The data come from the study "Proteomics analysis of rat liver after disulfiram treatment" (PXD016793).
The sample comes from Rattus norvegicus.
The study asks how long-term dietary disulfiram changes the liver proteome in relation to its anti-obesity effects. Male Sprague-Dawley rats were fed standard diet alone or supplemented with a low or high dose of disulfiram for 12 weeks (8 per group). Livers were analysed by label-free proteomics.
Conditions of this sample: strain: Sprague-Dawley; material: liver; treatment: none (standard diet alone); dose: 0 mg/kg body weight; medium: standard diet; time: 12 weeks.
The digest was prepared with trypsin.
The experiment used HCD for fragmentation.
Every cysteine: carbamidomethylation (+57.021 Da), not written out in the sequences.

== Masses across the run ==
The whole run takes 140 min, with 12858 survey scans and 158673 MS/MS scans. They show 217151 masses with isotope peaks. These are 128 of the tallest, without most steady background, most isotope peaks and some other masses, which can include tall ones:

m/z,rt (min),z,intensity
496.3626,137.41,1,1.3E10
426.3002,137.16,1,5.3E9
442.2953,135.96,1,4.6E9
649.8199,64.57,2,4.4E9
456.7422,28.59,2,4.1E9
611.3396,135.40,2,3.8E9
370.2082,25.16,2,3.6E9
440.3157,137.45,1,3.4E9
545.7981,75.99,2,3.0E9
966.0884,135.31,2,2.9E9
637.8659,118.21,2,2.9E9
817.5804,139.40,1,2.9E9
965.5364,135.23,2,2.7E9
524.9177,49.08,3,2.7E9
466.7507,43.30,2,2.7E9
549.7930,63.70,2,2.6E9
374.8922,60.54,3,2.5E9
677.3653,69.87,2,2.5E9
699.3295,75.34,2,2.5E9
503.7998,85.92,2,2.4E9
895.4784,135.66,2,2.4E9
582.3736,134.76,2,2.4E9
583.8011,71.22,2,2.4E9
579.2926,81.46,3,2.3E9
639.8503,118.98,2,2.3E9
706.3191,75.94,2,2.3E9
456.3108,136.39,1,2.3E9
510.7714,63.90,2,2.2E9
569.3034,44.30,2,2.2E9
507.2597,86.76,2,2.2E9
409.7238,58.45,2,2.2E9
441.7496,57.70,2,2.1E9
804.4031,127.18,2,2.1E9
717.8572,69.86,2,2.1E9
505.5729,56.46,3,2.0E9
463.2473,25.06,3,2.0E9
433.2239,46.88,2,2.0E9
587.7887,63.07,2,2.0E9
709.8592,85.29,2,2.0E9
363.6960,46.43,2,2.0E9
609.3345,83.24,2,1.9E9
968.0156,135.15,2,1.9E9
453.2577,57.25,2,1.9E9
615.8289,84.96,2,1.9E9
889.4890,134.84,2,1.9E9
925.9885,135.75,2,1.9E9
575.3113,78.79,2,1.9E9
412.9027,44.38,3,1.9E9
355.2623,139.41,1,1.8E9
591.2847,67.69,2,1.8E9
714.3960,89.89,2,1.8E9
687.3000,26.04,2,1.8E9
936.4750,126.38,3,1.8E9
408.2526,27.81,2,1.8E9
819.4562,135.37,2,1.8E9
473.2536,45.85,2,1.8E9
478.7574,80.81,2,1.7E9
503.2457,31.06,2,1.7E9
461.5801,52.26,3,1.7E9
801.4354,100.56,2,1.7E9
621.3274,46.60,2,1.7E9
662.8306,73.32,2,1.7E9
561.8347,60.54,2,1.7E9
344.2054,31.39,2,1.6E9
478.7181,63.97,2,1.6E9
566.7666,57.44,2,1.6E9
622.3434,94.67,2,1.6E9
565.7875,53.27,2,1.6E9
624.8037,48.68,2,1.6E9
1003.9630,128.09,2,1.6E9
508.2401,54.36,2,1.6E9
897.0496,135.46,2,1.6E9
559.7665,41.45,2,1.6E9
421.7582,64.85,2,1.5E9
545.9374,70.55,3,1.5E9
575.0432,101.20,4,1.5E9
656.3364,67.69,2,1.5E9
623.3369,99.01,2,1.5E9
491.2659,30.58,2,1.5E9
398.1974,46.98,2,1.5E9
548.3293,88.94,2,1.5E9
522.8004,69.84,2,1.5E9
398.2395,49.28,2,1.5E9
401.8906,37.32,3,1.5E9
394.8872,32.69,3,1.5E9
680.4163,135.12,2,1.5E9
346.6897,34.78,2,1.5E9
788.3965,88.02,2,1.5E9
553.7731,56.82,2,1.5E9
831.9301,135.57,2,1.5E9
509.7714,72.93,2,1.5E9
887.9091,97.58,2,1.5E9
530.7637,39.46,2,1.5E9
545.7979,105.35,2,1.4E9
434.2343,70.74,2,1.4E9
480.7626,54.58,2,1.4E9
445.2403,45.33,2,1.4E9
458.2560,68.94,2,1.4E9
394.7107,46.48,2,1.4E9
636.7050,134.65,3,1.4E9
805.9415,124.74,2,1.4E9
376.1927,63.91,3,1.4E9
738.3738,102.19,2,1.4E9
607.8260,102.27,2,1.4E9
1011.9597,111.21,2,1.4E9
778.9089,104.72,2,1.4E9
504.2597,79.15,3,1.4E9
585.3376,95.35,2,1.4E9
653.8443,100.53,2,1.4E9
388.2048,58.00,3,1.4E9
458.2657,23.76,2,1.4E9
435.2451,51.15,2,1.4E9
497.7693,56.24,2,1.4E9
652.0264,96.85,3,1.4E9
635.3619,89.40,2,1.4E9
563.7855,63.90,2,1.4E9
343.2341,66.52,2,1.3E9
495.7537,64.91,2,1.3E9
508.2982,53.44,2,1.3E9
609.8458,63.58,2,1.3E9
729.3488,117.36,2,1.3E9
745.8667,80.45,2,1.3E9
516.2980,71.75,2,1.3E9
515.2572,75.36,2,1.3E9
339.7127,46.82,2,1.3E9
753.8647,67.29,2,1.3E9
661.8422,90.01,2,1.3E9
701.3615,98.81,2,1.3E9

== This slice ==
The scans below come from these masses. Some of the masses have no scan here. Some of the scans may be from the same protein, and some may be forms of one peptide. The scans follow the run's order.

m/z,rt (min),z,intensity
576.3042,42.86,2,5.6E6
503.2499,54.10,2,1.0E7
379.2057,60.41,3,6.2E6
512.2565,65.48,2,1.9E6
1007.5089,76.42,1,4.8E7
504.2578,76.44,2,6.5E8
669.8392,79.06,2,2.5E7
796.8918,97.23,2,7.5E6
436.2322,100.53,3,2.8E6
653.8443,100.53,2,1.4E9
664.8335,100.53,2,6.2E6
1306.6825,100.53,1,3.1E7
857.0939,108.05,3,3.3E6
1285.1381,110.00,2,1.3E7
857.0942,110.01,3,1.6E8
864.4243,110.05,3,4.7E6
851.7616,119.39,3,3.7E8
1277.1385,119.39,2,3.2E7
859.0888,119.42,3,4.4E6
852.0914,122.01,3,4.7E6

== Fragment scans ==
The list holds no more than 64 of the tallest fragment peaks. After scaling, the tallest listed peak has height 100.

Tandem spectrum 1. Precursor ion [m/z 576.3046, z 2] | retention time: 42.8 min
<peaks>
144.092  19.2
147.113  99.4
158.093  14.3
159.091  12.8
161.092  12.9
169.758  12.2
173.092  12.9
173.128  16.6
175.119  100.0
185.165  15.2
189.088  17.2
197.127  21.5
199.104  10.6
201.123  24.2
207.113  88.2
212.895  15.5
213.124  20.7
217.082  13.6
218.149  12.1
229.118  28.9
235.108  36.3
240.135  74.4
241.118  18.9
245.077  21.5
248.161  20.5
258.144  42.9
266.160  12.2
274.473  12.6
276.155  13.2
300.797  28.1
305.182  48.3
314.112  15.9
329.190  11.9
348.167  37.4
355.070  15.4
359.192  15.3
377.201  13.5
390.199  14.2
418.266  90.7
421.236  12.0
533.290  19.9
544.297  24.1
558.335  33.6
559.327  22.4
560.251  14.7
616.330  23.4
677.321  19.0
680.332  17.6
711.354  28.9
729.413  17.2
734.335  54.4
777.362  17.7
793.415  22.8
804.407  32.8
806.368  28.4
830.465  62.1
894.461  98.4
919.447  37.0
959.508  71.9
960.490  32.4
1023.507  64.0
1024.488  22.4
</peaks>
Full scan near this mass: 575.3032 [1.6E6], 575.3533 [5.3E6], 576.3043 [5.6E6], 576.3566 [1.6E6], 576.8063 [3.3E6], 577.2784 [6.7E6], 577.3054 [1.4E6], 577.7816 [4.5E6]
Candidate sequences:
1) KETLM(+15.99)DLGTK [secure, 99%]
Source protein: Carbamoyl-phosphate synthase [ammonia], mitochondrial (Cps1, P07756)
Labelled peaks:
ion	m/z
y1	147.113
y8	894.461
y4	418.266
b2-H2O	240.135
y9-CH4SO	959.508
y9	1023.507
y8-CH4SO	830.465
b6	734.335
y3	305.182
b2	258.144
y6-CH4SO	616.330
y7	793.415
y2	248.161
y5	533.290
b2-NH3	241.118
y6	680.332
y7-CH4SO	729.413
b3	359.192

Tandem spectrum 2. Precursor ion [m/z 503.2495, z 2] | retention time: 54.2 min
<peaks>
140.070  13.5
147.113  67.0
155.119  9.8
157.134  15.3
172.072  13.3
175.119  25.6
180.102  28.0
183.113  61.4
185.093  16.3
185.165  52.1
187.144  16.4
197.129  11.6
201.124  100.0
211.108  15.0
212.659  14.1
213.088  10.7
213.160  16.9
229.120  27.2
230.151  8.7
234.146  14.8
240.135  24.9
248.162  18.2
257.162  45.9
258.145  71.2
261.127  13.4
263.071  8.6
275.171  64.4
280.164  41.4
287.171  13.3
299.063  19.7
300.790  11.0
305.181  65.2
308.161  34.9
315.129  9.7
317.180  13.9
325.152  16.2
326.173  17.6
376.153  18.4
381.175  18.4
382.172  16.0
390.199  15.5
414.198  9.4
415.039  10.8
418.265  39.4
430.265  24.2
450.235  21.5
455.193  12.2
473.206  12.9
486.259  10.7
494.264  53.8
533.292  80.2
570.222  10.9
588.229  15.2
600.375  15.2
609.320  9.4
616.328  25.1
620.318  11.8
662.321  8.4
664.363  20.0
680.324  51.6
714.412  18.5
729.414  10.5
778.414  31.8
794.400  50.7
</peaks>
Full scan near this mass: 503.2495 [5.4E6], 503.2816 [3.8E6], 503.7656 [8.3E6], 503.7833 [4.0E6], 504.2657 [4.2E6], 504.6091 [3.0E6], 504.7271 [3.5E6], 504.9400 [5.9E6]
Against scan 1, the neutral mass is about 146.11 Da lighter. Recurring here: that scan's y1, y2, y3, y4, y5 and y6. Moved by the same mass: scan 1's b3 to 213.088 (b2 here), b6 to 588.229 (b5 here).
Candidate sequences:
1) (-18.01)-ETLM(+15.99)DLGTK [favoured, 70%]
Source protein: Carbamoyl-phosphate synthase [ammonia], mitochondrial (Cps1, P07756), if the peptide is right
Labelled peaks:
ion	m/z
y4-NH3++	201.124
y5	533.292
y5-H2O++	258.145
y1	147.113
y3	305.181
y6	680.324
y4	418.265
b3-H2O	308.161
y6-CH4SO	616.328
int LM(+15.99)D	376.153
y2	248.162
b3	326.173
a2	185.093
b5	588.229
y3-H2O	287.171
b4	473.206
b4-H2O	455.193
b5-H2O	570.222
b2	213.088
y7-CH4SO	729.414
y2-H2O	230.151
y6-H2O	662.321

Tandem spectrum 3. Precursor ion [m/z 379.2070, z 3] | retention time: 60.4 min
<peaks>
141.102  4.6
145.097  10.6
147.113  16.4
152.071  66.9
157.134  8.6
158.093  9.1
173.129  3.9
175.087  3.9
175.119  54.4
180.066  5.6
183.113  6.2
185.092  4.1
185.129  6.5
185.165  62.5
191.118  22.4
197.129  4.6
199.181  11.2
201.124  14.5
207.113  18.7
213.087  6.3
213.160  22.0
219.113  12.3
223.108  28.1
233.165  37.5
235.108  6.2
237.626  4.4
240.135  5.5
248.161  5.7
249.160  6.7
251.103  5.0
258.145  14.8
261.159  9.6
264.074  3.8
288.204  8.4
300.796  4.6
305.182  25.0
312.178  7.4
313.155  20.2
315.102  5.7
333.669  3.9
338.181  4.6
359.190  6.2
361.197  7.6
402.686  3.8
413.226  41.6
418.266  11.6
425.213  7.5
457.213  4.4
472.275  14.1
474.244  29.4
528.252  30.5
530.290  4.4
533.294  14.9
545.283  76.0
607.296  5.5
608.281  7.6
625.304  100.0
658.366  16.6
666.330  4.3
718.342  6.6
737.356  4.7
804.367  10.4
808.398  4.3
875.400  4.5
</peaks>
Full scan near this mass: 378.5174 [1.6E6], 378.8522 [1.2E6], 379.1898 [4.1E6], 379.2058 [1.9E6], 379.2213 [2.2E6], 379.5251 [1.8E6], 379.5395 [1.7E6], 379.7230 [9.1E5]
Against scan 1, this peptide measures about 16.00 Da lighter. Shared peaks include that scan's b2, b3, y1, y2, y3, y4 and y5. Moved by the same mass: that scan's b6 to 718.342.
Candidate sequences:
1) KETLMDLGTK [probable, 90%]
Source protein: Carbamoyl-phosphate synthase [ammonia], mitochondrial (Cps1, P07756)
Labelled peaks:
ion	m/z
y3	305.182
y1	147.113
y5	533.294
b2	258.145
y4-NH3++	201.124
b4	472.275
y4	418.266
b6	718.342
b3	359.190
y2	248.161
b2-H2O	240.135

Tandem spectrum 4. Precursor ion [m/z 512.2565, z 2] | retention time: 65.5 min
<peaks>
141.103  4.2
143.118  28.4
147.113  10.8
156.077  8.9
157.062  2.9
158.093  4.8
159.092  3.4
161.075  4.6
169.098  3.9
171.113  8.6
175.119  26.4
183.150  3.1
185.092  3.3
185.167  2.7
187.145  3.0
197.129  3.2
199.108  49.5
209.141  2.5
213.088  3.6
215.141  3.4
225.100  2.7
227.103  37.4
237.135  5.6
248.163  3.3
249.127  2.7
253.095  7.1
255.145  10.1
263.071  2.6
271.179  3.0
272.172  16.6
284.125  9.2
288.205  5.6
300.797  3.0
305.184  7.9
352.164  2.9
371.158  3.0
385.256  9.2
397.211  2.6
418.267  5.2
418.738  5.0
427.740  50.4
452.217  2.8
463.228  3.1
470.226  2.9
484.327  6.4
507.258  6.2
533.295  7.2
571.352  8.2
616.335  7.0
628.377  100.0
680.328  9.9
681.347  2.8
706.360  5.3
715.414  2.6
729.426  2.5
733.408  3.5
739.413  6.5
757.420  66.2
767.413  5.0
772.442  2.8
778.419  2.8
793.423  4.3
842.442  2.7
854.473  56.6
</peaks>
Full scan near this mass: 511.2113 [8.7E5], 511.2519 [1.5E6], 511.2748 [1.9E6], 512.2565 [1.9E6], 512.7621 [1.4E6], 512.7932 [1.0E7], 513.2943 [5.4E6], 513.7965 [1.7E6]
Relative to scan 1, this peptide measures about 128.10 Da lighter. Recurring here: scan 1's y1, y2, y3, y4, y5, y6 and y7.
Candidate sequences:
1) ETLM(+15.99)DLGTK [probable, 90%]
Source protein: Carbamoyl-phosphate synthase [ammonia], mitochondrial (Cps1, P07756)
Labelled peaks:
ion	m/z
y1	147.113
y6	680.328
y3	305.184
y5	533.295
y6-CH4SO	616.335
y4	418.267
y7	793.423
b2-H2O	213.088
y2	248.163
y7++	397.211
Probable second peptide in the scan: AVPEGSVIPR/2 at m/z 512.79, with b2 171.113, y1 175.119, y2 272.172, y3 385.256, y4 484.327, y6 628.377, y7 757.420, y8 854.473

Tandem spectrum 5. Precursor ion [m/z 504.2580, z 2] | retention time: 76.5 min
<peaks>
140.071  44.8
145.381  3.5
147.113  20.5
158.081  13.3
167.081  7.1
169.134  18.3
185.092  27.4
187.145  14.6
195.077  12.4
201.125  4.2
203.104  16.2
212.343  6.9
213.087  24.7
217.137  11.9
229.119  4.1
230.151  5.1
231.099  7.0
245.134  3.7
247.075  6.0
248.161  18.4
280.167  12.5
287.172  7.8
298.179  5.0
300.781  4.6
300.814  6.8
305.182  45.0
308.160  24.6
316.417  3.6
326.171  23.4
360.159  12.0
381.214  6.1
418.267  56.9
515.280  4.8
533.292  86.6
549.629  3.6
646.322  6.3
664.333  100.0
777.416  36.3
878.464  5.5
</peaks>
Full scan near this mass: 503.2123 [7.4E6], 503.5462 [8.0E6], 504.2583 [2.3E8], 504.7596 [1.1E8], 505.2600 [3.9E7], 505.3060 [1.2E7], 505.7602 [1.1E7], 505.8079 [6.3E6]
Compared with scan 4, the neutral mass is about 16.00 Da lighter. Shared peaks include scan 4's y1, y2, y3, y4 and y5. Shifted by that mass: that scan's y6 to 664.333, y7 to 777.416.
Candidate sequences:
1) ETLMDLGTK [secure, 99%]
Source protein: Carbamoyl-phosphate synthase [ammonia], mitochondrial (Cps1, P07756)
Labelled peaks:
ion	m/z
y6	664.333
y5	533.292
y4	418.267
y3	305.182
y7	777.416
b2-H2O	213.087
b3-H2O	326.171
y1	147.113
y2	248.161
a2	203.104
int LMD	360.159
int LM-CO	217.137
y3-H2O	287.172
b2	231.099
y6-H2O	646.322
int MD	247.075
y8	878.464
y2-H2O	230.151
y5-H2O	515.280
y4-NH3++	201.125
int DL	229.119
int LM	245.134

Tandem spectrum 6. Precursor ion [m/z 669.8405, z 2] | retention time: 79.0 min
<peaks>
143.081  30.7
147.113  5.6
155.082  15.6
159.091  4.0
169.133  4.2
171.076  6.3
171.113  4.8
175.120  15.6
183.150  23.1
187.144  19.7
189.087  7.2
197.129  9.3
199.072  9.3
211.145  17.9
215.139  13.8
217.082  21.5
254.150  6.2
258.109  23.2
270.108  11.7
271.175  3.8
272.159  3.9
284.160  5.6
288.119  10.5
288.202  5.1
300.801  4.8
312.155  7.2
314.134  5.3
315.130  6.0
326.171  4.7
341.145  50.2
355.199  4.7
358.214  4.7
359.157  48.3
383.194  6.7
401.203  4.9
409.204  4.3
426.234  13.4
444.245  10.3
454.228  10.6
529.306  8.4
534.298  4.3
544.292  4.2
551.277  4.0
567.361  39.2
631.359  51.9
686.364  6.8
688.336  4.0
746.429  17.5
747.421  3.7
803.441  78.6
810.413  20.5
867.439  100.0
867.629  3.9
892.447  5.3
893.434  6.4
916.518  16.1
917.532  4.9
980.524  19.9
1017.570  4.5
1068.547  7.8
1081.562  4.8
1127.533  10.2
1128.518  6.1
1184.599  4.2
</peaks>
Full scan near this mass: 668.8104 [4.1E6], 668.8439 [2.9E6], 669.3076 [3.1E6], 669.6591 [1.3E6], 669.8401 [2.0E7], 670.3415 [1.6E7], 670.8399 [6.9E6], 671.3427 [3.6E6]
Candidate sequences: no peptide assigned

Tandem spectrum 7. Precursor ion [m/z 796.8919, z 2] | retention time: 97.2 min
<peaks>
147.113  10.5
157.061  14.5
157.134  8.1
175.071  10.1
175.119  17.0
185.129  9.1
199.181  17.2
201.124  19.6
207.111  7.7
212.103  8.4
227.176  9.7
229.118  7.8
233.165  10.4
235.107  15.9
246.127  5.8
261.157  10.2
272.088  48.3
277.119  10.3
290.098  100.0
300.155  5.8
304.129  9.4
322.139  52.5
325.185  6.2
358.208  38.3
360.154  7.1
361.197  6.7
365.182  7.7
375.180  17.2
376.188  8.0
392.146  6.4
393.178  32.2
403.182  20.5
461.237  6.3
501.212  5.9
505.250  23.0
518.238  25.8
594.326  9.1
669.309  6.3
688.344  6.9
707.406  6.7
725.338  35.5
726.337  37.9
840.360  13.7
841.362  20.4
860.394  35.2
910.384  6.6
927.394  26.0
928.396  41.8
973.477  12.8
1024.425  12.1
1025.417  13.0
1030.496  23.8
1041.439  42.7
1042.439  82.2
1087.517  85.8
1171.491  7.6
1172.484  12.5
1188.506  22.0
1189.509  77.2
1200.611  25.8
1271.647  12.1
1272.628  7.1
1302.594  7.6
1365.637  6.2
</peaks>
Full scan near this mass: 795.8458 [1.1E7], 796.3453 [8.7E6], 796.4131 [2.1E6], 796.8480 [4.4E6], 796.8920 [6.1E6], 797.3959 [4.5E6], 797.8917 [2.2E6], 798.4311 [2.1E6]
Candidate sequences:
1) SAYALGGLGS(+27.99)GICPNK [probable, 85%]
Source protein: Carbamoyl-phosphate synthase [ammonia], mitochondrial (Cps1, P07756)
Labelled peaks:
ion	m/z
y11	1087.517
b3	322.139
y3	358.208
y8	860.394
b4	393.178
y12	1200.611
y4	518.238
y10	1030.496
y9	973.477
y13	1271.647
y1	147.113
y2	261.157
b3-H2O	304.129
a4	365.182
y6	688.344
y4-NH3	501.212

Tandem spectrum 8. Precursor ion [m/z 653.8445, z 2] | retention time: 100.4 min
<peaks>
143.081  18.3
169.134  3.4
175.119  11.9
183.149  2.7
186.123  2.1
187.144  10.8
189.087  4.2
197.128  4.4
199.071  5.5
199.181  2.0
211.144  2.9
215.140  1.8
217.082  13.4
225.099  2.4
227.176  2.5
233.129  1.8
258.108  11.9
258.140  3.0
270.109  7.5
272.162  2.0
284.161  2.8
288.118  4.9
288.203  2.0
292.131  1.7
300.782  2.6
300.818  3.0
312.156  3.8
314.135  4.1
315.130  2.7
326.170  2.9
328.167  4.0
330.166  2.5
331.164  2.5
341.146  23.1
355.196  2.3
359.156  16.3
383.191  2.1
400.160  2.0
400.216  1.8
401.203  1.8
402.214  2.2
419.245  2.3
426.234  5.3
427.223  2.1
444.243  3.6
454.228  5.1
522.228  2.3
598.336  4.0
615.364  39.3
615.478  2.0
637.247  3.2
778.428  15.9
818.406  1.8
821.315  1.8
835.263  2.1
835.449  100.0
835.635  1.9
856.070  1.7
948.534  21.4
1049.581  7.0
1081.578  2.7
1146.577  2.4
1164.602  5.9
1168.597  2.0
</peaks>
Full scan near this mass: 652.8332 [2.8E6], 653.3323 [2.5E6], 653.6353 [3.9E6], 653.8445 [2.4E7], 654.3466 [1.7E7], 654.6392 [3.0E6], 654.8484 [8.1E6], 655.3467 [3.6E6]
Candidate sequences:
1) AADTIGYPVMIR [secure, 99%]
Source protein: Carbamoyl-phosphate synthase [ammonia], mitochondrial (Cps1, P07756)
Labelled peaks:
ion	m/z
y7	835.449
y5	615.364
b4-H2O	341.146
y8	948.534
b2	143.081
b4	359.156
y6	778.428
int DT	217.082
y1	175.119
b3	258.108
int TI-CO	187.144
int ADT-H2O	270.109
y9	1049.581
y10	1164.602
int DT-H2O	199.071
b5-H2O	454.228
int ADT	288.118
int PV	197.128
int DT-CO	189.087
y5-NH3	598.336
int PVM	328.167
int DTI-H2O	312.156
int PV-CO	169.134
int DTI	330.166
a4	331.164
y3	419.245
y3-NH3	402.214
y2	288.203
int TIG	272.162
int ADTI	401.203
int TI	215.140

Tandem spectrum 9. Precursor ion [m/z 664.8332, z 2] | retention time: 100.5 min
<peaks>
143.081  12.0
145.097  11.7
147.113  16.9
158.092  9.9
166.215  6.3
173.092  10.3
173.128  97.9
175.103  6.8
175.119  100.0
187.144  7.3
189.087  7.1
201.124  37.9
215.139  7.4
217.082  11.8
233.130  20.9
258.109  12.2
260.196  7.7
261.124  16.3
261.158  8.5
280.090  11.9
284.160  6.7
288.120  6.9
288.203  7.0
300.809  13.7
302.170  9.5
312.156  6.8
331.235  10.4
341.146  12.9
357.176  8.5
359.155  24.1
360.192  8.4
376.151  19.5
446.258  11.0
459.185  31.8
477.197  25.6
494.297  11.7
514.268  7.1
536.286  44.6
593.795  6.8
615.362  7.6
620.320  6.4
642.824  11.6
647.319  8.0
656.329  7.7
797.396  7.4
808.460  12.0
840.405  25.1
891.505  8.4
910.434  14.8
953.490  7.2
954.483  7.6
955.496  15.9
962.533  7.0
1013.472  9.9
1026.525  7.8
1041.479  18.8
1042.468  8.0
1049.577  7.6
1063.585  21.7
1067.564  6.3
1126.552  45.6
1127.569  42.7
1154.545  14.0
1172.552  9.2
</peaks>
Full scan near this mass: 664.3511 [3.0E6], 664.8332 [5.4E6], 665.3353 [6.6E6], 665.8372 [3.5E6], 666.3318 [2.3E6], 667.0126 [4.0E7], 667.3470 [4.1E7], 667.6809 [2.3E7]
Relative to scan 8, this peptide measures about 21.98 Da heavier. The peaks in common include scan 8's b2, y1, y2, y5 and y9. Moved by the same mass: that scan's b3 to 280.090.
Candidate sequences:
1) AADTIGYPVMIR + a sodium ion in place of a proton (+21.982 Da) (site open) [probable, 90%]
Source protein: Carbamoyl-phosphate synthase [ammonia], mitochondrial (Cps1, P07756)
Labelled peaks:
ion	m/z
y1	175.119
a11	1126.552
b10	1041.479
b9	910.434
b11	1154.545
b2	143.081
b3	280.090
y1-NH3	158.092
a10	1013.472
int YPV	360.192
precursor-NH3++	656.329
y9	1049.577
y5	615.362
y2	288.203
y10++	593.795
y11-H2O++	620.320

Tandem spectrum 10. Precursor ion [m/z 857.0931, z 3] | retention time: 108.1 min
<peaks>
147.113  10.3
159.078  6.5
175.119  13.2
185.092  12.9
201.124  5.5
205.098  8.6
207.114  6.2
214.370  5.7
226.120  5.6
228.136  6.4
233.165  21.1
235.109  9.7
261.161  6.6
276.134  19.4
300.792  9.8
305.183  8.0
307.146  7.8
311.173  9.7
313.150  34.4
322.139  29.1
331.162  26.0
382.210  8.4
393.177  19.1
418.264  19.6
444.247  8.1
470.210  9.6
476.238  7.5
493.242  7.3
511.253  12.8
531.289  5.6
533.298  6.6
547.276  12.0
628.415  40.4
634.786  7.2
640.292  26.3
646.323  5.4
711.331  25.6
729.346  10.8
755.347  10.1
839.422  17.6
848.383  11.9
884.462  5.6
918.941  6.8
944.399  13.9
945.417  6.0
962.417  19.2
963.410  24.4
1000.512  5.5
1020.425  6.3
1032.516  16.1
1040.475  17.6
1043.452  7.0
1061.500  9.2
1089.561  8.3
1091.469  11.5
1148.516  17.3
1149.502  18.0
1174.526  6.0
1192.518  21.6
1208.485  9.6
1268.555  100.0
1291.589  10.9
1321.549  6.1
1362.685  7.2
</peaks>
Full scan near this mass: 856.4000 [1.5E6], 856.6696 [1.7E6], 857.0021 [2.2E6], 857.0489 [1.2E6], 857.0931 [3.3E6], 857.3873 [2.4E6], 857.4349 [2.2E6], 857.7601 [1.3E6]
Against scan 1, this peptide measures about 1417.66 Da heavier. Recurring here: that scan's y1, y3, y4 and y5.
Candidate sequences:
1) SAYALGGLGSGICPNKETLM(+15.99)DLGTK [probable, 90%]
Source protein: Carbamoyl-phosphate synthase [ammonia], mitochondrial (Cps1, P07756)
Labelled peaks:
ion	m/z
b3	322.139
y4	418.264
b4	393.177
y20++	1032.516
y1	147.113
y3	305.183
y12	1362.685
y17++	918.941
y5	533.298
b2	159.078
y20-CH4SO++	1000.512
y4-NH3++	201.124

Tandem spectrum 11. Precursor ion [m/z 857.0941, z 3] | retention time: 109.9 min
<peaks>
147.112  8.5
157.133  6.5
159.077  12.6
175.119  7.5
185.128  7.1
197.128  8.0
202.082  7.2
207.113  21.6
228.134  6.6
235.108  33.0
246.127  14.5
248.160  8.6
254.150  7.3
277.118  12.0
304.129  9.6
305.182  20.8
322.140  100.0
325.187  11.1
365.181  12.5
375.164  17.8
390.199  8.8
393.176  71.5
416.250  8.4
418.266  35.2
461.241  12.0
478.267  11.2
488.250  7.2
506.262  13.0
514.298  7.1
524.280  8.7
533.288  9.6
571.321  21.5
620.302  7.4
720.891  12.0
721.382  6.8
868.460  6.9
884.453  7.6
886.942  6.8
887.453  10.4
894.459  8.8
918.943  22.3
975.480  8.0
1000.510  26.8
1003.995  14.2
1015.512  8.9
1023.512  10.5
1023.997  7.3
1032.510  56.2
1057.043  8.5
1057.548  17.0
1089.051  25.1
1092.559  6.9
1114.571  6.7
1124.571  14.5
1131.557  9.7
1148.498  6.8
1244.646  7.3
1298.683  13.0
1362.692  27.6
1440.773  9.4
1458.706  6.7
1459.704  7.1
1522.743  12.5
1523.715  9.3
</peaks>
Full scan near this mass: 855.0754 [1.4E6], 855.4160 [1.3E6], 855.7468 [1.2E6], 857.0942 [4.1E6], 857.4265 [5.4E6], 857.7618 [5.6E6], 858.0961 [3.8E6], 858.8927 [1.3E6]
Same precursor as scan 10, but 2 min later. Shared peaks include that scan's b4, y1, y3, y4, y5, y12, y17++ and y20++.
Candidate sequences:
1) SAYALGGLGSGICPNKETLM(+15.99)DLGTK [secure, 99%]
Source protein: Carbamoyl-phosphate synthase [ammonia], mitochondrial (Cps1, P07756)
Labelled peaks:
ion	m/z
b3	322.140
b4	393.176
y20++	1032.510
y4	418.266
int AY	235.108
y12	1362.692
y20-CH4SO++	1000.510
y21++	1089.051
y17++	918.943
int AY-CO	207.113
y3	305.182
b4-H2O	375.164
y22++	1124.571
y19++	1003.995
b5	506.262
b2	159.077
a4	365.181
a5	478.267
y9	1023.512
y5	533.288
b3-H2O	304.129
y8	894.459
y2	248.160
y1	147.112
y18++	975.480
b7	620.302
y20-NH3++	1023.997
b5-H2O	488.250
int GSG	202.082
int AL	185.128
y17-CH4SO++	886.942
int LGG	228.134
int AL-CO	157.133

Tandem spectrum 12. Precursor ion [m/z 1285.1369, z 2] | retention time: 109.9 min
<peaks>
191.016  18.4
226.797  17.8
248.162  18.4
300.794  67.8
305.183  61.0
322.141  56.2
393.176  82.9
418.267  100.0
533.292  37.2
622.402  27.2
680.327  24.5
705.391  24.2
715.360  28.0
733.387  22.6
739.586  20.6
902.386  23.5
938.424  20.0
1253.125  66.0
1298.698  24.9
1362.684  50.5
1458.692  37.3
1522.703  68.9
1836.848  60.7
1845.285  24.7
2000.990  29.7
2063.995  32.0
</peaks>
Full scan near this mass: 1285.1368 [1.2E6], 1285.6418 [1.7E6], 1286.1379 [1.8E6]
Same neutral mass as scan 11, in a different charge state and at about the same time. Recurring here: that scan's b3, b4, y2, y3, y4, y5 and y12.
Candidate sequences:
1) SAYALGGLGSGICPNKETLM(+15.99)DLGTK [probable, 90%]
Source protein: Carbamoyl-phosphate synthase [ammonia], mitochondrial (Cps1, P07756)
Labelled peaks:
ion	m/z
y4	418.267
b4	393.176
y13	1522.703
y3	305.183
y17	1836.848
b3	322.141
y12	1362.684
y5	533.292
y20	2063.995
y12-CH4SO	1298.698
y6	680.327
a8	705.391
b8	733.387
y2	248.162

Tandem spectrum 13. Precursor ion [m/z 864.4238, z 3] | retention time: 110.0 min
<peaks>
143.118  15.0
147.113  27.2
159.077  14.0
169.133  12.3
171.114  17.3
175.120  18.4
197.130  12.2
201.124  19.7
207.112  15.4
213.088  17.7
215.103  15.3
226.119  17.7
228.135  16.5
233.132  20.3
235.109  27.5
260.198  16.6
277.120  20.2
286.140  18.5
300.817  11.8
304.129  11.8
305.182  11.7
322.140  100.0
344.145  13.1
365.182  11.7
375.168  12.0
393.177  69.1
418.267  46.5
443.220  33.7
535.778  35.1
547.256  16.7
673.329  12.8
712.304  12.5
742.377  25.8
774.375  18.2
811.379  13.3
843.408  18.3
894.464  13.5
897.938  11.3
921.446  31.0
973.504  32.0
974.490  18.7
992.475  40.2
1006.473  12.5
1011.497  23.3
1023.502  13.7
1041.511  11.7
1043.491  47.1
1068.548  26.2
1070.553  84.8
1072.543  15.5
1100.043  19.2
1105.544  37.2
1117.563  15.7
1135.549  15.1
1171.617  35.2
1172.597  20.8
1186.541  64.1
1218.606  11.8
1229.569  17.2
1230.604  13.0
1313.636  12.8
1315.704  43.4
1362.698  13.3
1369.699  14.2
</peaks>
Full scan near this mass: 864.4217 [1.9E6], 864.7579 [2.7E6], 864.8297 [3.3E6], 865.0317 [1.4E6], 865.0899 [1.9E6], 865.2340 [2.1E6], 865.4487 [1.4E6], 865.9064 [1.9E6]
Candidate sequences: unassigned

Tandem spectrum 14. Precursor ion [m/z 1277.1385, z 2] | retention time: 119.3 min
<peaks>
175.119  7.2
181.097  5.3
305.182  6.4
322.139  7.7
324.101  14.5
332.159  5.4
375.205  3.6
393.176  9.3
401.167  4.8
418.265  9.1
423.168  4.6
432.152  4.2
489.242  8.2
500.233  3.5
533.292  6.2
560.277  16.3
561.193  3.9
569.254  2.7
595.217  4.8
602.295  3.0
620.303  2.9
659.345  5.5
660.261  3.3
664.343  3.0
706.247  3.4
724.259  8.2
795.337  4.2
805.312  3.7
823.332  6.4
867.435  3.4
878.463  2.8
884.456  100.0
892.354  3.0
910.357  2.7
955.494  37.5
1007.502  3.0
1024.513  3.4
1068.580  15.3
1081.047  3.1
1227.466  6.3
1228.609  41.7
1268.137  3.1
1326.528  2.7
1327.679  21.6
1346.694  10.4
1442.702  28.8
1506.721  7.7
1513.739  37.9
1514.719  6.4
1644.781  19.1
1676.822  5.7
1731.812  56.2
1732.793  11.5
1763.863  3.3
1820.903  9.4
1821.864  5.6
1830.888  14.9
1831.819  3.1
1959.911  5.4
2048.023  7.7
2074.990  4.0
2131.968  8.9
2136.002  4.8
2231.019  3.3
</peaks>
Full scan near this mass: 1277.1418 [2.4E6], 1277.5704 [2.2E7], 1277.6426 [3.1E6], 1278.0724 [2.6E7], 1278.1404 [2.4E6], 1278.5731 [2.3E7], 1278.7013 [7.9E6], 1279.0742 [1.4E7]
Relative to scan 10, this peptide measures about 16.00 Da lighter. The peaks in common include that scan's b3, b4, y3, y4 and y5. Shifted by that mass, divided by the ion's charge: scan 10's y12 to 1346.694, y20++ to 1024.513.
Candidate sequences:
1) SAYALGGLGSGICPNKETLMDLGTK [secure, 99%]
Source protein: Carbamoyl-phosphate synthase [ammonia], mitochondrial (Cps1, P07756)
Labelled peaks:
ion	m/z
y12	1346.694
y17	1820.903
b4	393.176
y4	418.265
b3	322.139
y13	1506.721
y20	2048.023
y3	305.182
y5	533.292
y15	1676.822
b21	2136.002
y20++	1024.513
y16	1763.863
precursor-H2O++	1268.137
y21++	1081.047
b7-H2O	602.295
y9	1007.502
b7	620.303
y8	878.463
Probable second peptide in the scan: YCVGDEVSMADVCLAPQVANAER/2 at m/z 1277.57, with y1 175.119, b2 324.101, b3 423.168, y4 489.242, y5 560.277, b5 595.217, y6 659.345, b6 724.259, b7 823.332, y8 884.456, b8 910.357, y9 955.494, y10 1068.580, b11 1227.466, y11 1228.609, b12 1326.528, y12 1327.679, y13 1442.702, y14 1513.739, y15 1644.781, y16 1731.812, y17 1830.888, y18 1959.911, y20 2131.968

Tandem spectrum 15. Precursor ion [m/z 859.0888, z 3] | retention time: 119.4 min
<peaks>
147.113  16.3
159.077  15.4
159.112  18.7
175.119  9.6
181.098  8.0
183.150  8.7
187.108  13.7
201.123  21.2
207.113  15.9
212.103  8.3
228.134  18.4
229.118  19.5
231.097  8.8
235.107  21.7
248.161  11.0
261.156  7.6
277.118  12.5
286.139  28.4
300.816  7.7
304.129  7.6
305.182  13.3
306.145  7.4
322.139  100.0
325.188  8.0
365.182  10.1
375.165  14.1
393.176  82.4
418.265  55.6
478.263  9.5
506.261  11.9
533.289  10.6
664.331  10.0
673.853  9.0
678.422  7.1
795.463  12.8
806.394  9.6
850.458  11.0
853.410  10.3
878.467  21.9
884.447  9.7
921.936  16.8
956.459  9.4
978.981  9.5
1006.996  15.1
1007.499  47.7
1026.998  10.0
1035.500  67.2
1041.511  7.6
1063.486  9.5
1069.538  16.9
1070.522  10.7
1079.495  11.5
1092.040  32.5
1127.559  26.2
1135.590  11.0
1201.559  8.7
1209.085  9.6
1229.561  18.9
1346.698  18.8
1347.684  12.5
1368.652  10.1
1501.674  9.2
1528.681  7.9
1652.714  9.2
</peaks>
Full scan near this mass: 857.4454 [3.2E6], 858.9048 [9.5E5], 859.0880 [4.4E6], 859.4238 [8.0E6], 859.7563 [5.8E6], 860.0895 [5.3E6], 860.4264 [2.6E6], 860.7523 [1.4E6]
Candidate sequences: unknown

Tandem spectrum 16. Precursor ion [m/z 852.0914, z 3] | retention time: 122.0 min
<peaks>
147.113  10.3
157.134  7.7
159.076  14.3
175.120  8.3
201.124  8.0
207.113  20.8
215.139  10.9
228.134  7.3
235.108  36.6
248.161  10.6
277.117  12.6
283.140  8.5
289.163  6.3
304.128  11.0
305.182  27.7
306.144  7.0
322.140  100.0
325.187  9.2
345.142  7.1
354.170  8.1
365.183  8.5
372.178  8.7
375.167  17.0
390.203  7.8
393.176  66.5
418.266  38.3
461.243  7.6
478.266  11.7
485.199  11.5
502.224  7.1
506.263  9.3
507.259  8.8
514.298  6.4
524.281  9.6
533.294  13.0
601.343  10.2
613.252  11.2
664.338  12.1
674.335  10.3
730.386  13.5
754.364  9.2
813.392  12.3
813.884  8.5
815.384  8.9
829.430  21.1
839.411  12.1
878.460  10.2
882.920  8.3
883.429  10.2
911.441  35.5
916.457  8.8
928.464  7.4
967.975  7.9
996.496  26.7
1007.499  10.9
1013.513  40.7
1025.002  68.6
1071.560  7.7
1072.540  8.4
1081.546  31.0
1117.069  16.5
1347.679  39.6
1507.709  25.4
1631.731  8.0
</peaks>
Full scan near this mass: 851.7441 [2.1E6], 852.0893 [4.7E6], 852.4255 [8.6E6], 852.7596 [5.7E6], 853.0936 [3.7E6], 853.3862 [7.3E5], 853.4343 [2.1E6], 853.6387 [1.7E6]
Relative to scan 14, the neutral mass is about 0.99 Da heavier. The peaks in common include scan 14's b3, b4, y3, y4, y5, y8 and y9. Moved by the same mass, divided by the ion's charge: scan 14's y12 to 1347.679, y13 to 1507.709, y20++ to 1025.002, y21++ to 1081.546.
Candidate sequences:
1) SAYALGGLGSGICPN(+0.98)KETLMDLGTK [probable, 95%]
Source protein: Carbamoyl-phosphate synthase [ammonia], mitochondrial (Cps1, P07756)
Labelled peaks:
ion	m/z
b3	322.140
y20++	1025.002
b4	393.176
y12	1347.679
y4	418.266
int AY	235.108
y17++	911.441
y21++	1081.546
y3	305.182
y19++	996.496
y13	1507.709
int AY-CO	207.113
b4-H2O	375.167
y22++	1117.069
b2	159.076
y5	533.294
y15++	839.411
y6	664.338
a5	478.266
b3-H2O	304.128
int TL	215.139
y9	1007.499
y2	248.161
y1	147.113
y12++	674.335
y16++ 13C	883.429
y8	878.460
b5	506.263
y13++	754.364
b11-H2O	916.457
a4	365.183
y21-H2O++	1072.540
y16++	882.920
y4-NH3++	201.124
y18++	967.975
int LGG	228.134
int AYA	306.144

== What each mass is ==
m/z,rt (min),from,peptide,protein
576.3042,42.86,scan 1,KETLM(+15.99)DLGTK,Cps1
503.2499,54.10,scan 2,(-18.01)-ETLM(+15.99)DLGTK (uncertain),"Cps1, if the peptide is right"
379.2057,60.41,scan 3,KETLMDLGTK,Cps1
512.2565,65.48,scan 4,ETLM(+15.99)DLGTK,Cps1
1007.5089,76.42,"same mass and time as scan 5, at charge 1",ETLMDLGTK,Cps1
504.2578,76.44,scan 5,ETLMDLGTK,Cps1
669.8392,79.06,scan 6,unknown,-
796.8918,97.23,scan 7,SAYALGGLGS(+27.99)GICPNK,Cps1
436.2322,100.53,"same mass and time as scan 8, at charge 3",AADTIGYPVMIR,Cps1
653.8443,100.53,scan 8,AADTIGYPVMIR,Cps1
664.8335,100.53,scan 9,AADTIGYPVMIR with a sodium ion in place of a proton (+21.982 Da); the site is not settled,Cps1
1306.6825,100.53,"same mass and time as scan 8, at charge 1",AADTIGYPVMIR,Cps1
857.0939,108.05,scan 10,SAYALGGLGSGICPNKETLM(+15.99)DLGTK,Cps1
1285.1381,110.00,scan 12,SAYALGGLGSGICPNKETLM(+15.99)DLGTK,Cps1
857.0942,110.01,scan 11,SAYALGGLGSGICPNKETLM(+15.99)DLGTK,Cps1
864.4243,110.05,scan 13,unknown,-
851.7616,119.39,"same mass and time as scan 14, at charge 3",SAYALGGLGSGICPNKETLMDLGTK,Cps1
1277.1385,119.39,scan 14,SAYALGGLGSGICPNKETLMDLGTK,Cps1
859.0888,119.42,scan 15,unknown,-
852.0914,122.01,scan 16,SAYALGGLGSGICPN(+0.98)KETLMDLGTK,Cps1

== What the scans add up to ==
- Scans 1, 3, 4, 5, 7, 8, 9, 10, 11, 12, 14 and 16: 5 peptides of Carbamoyl-phosphate synthase [ammonia], mitochondrial (Cps1, P07756). These scans cover residues 576-612 of its 1500 residues. Scan 2 may belong here too.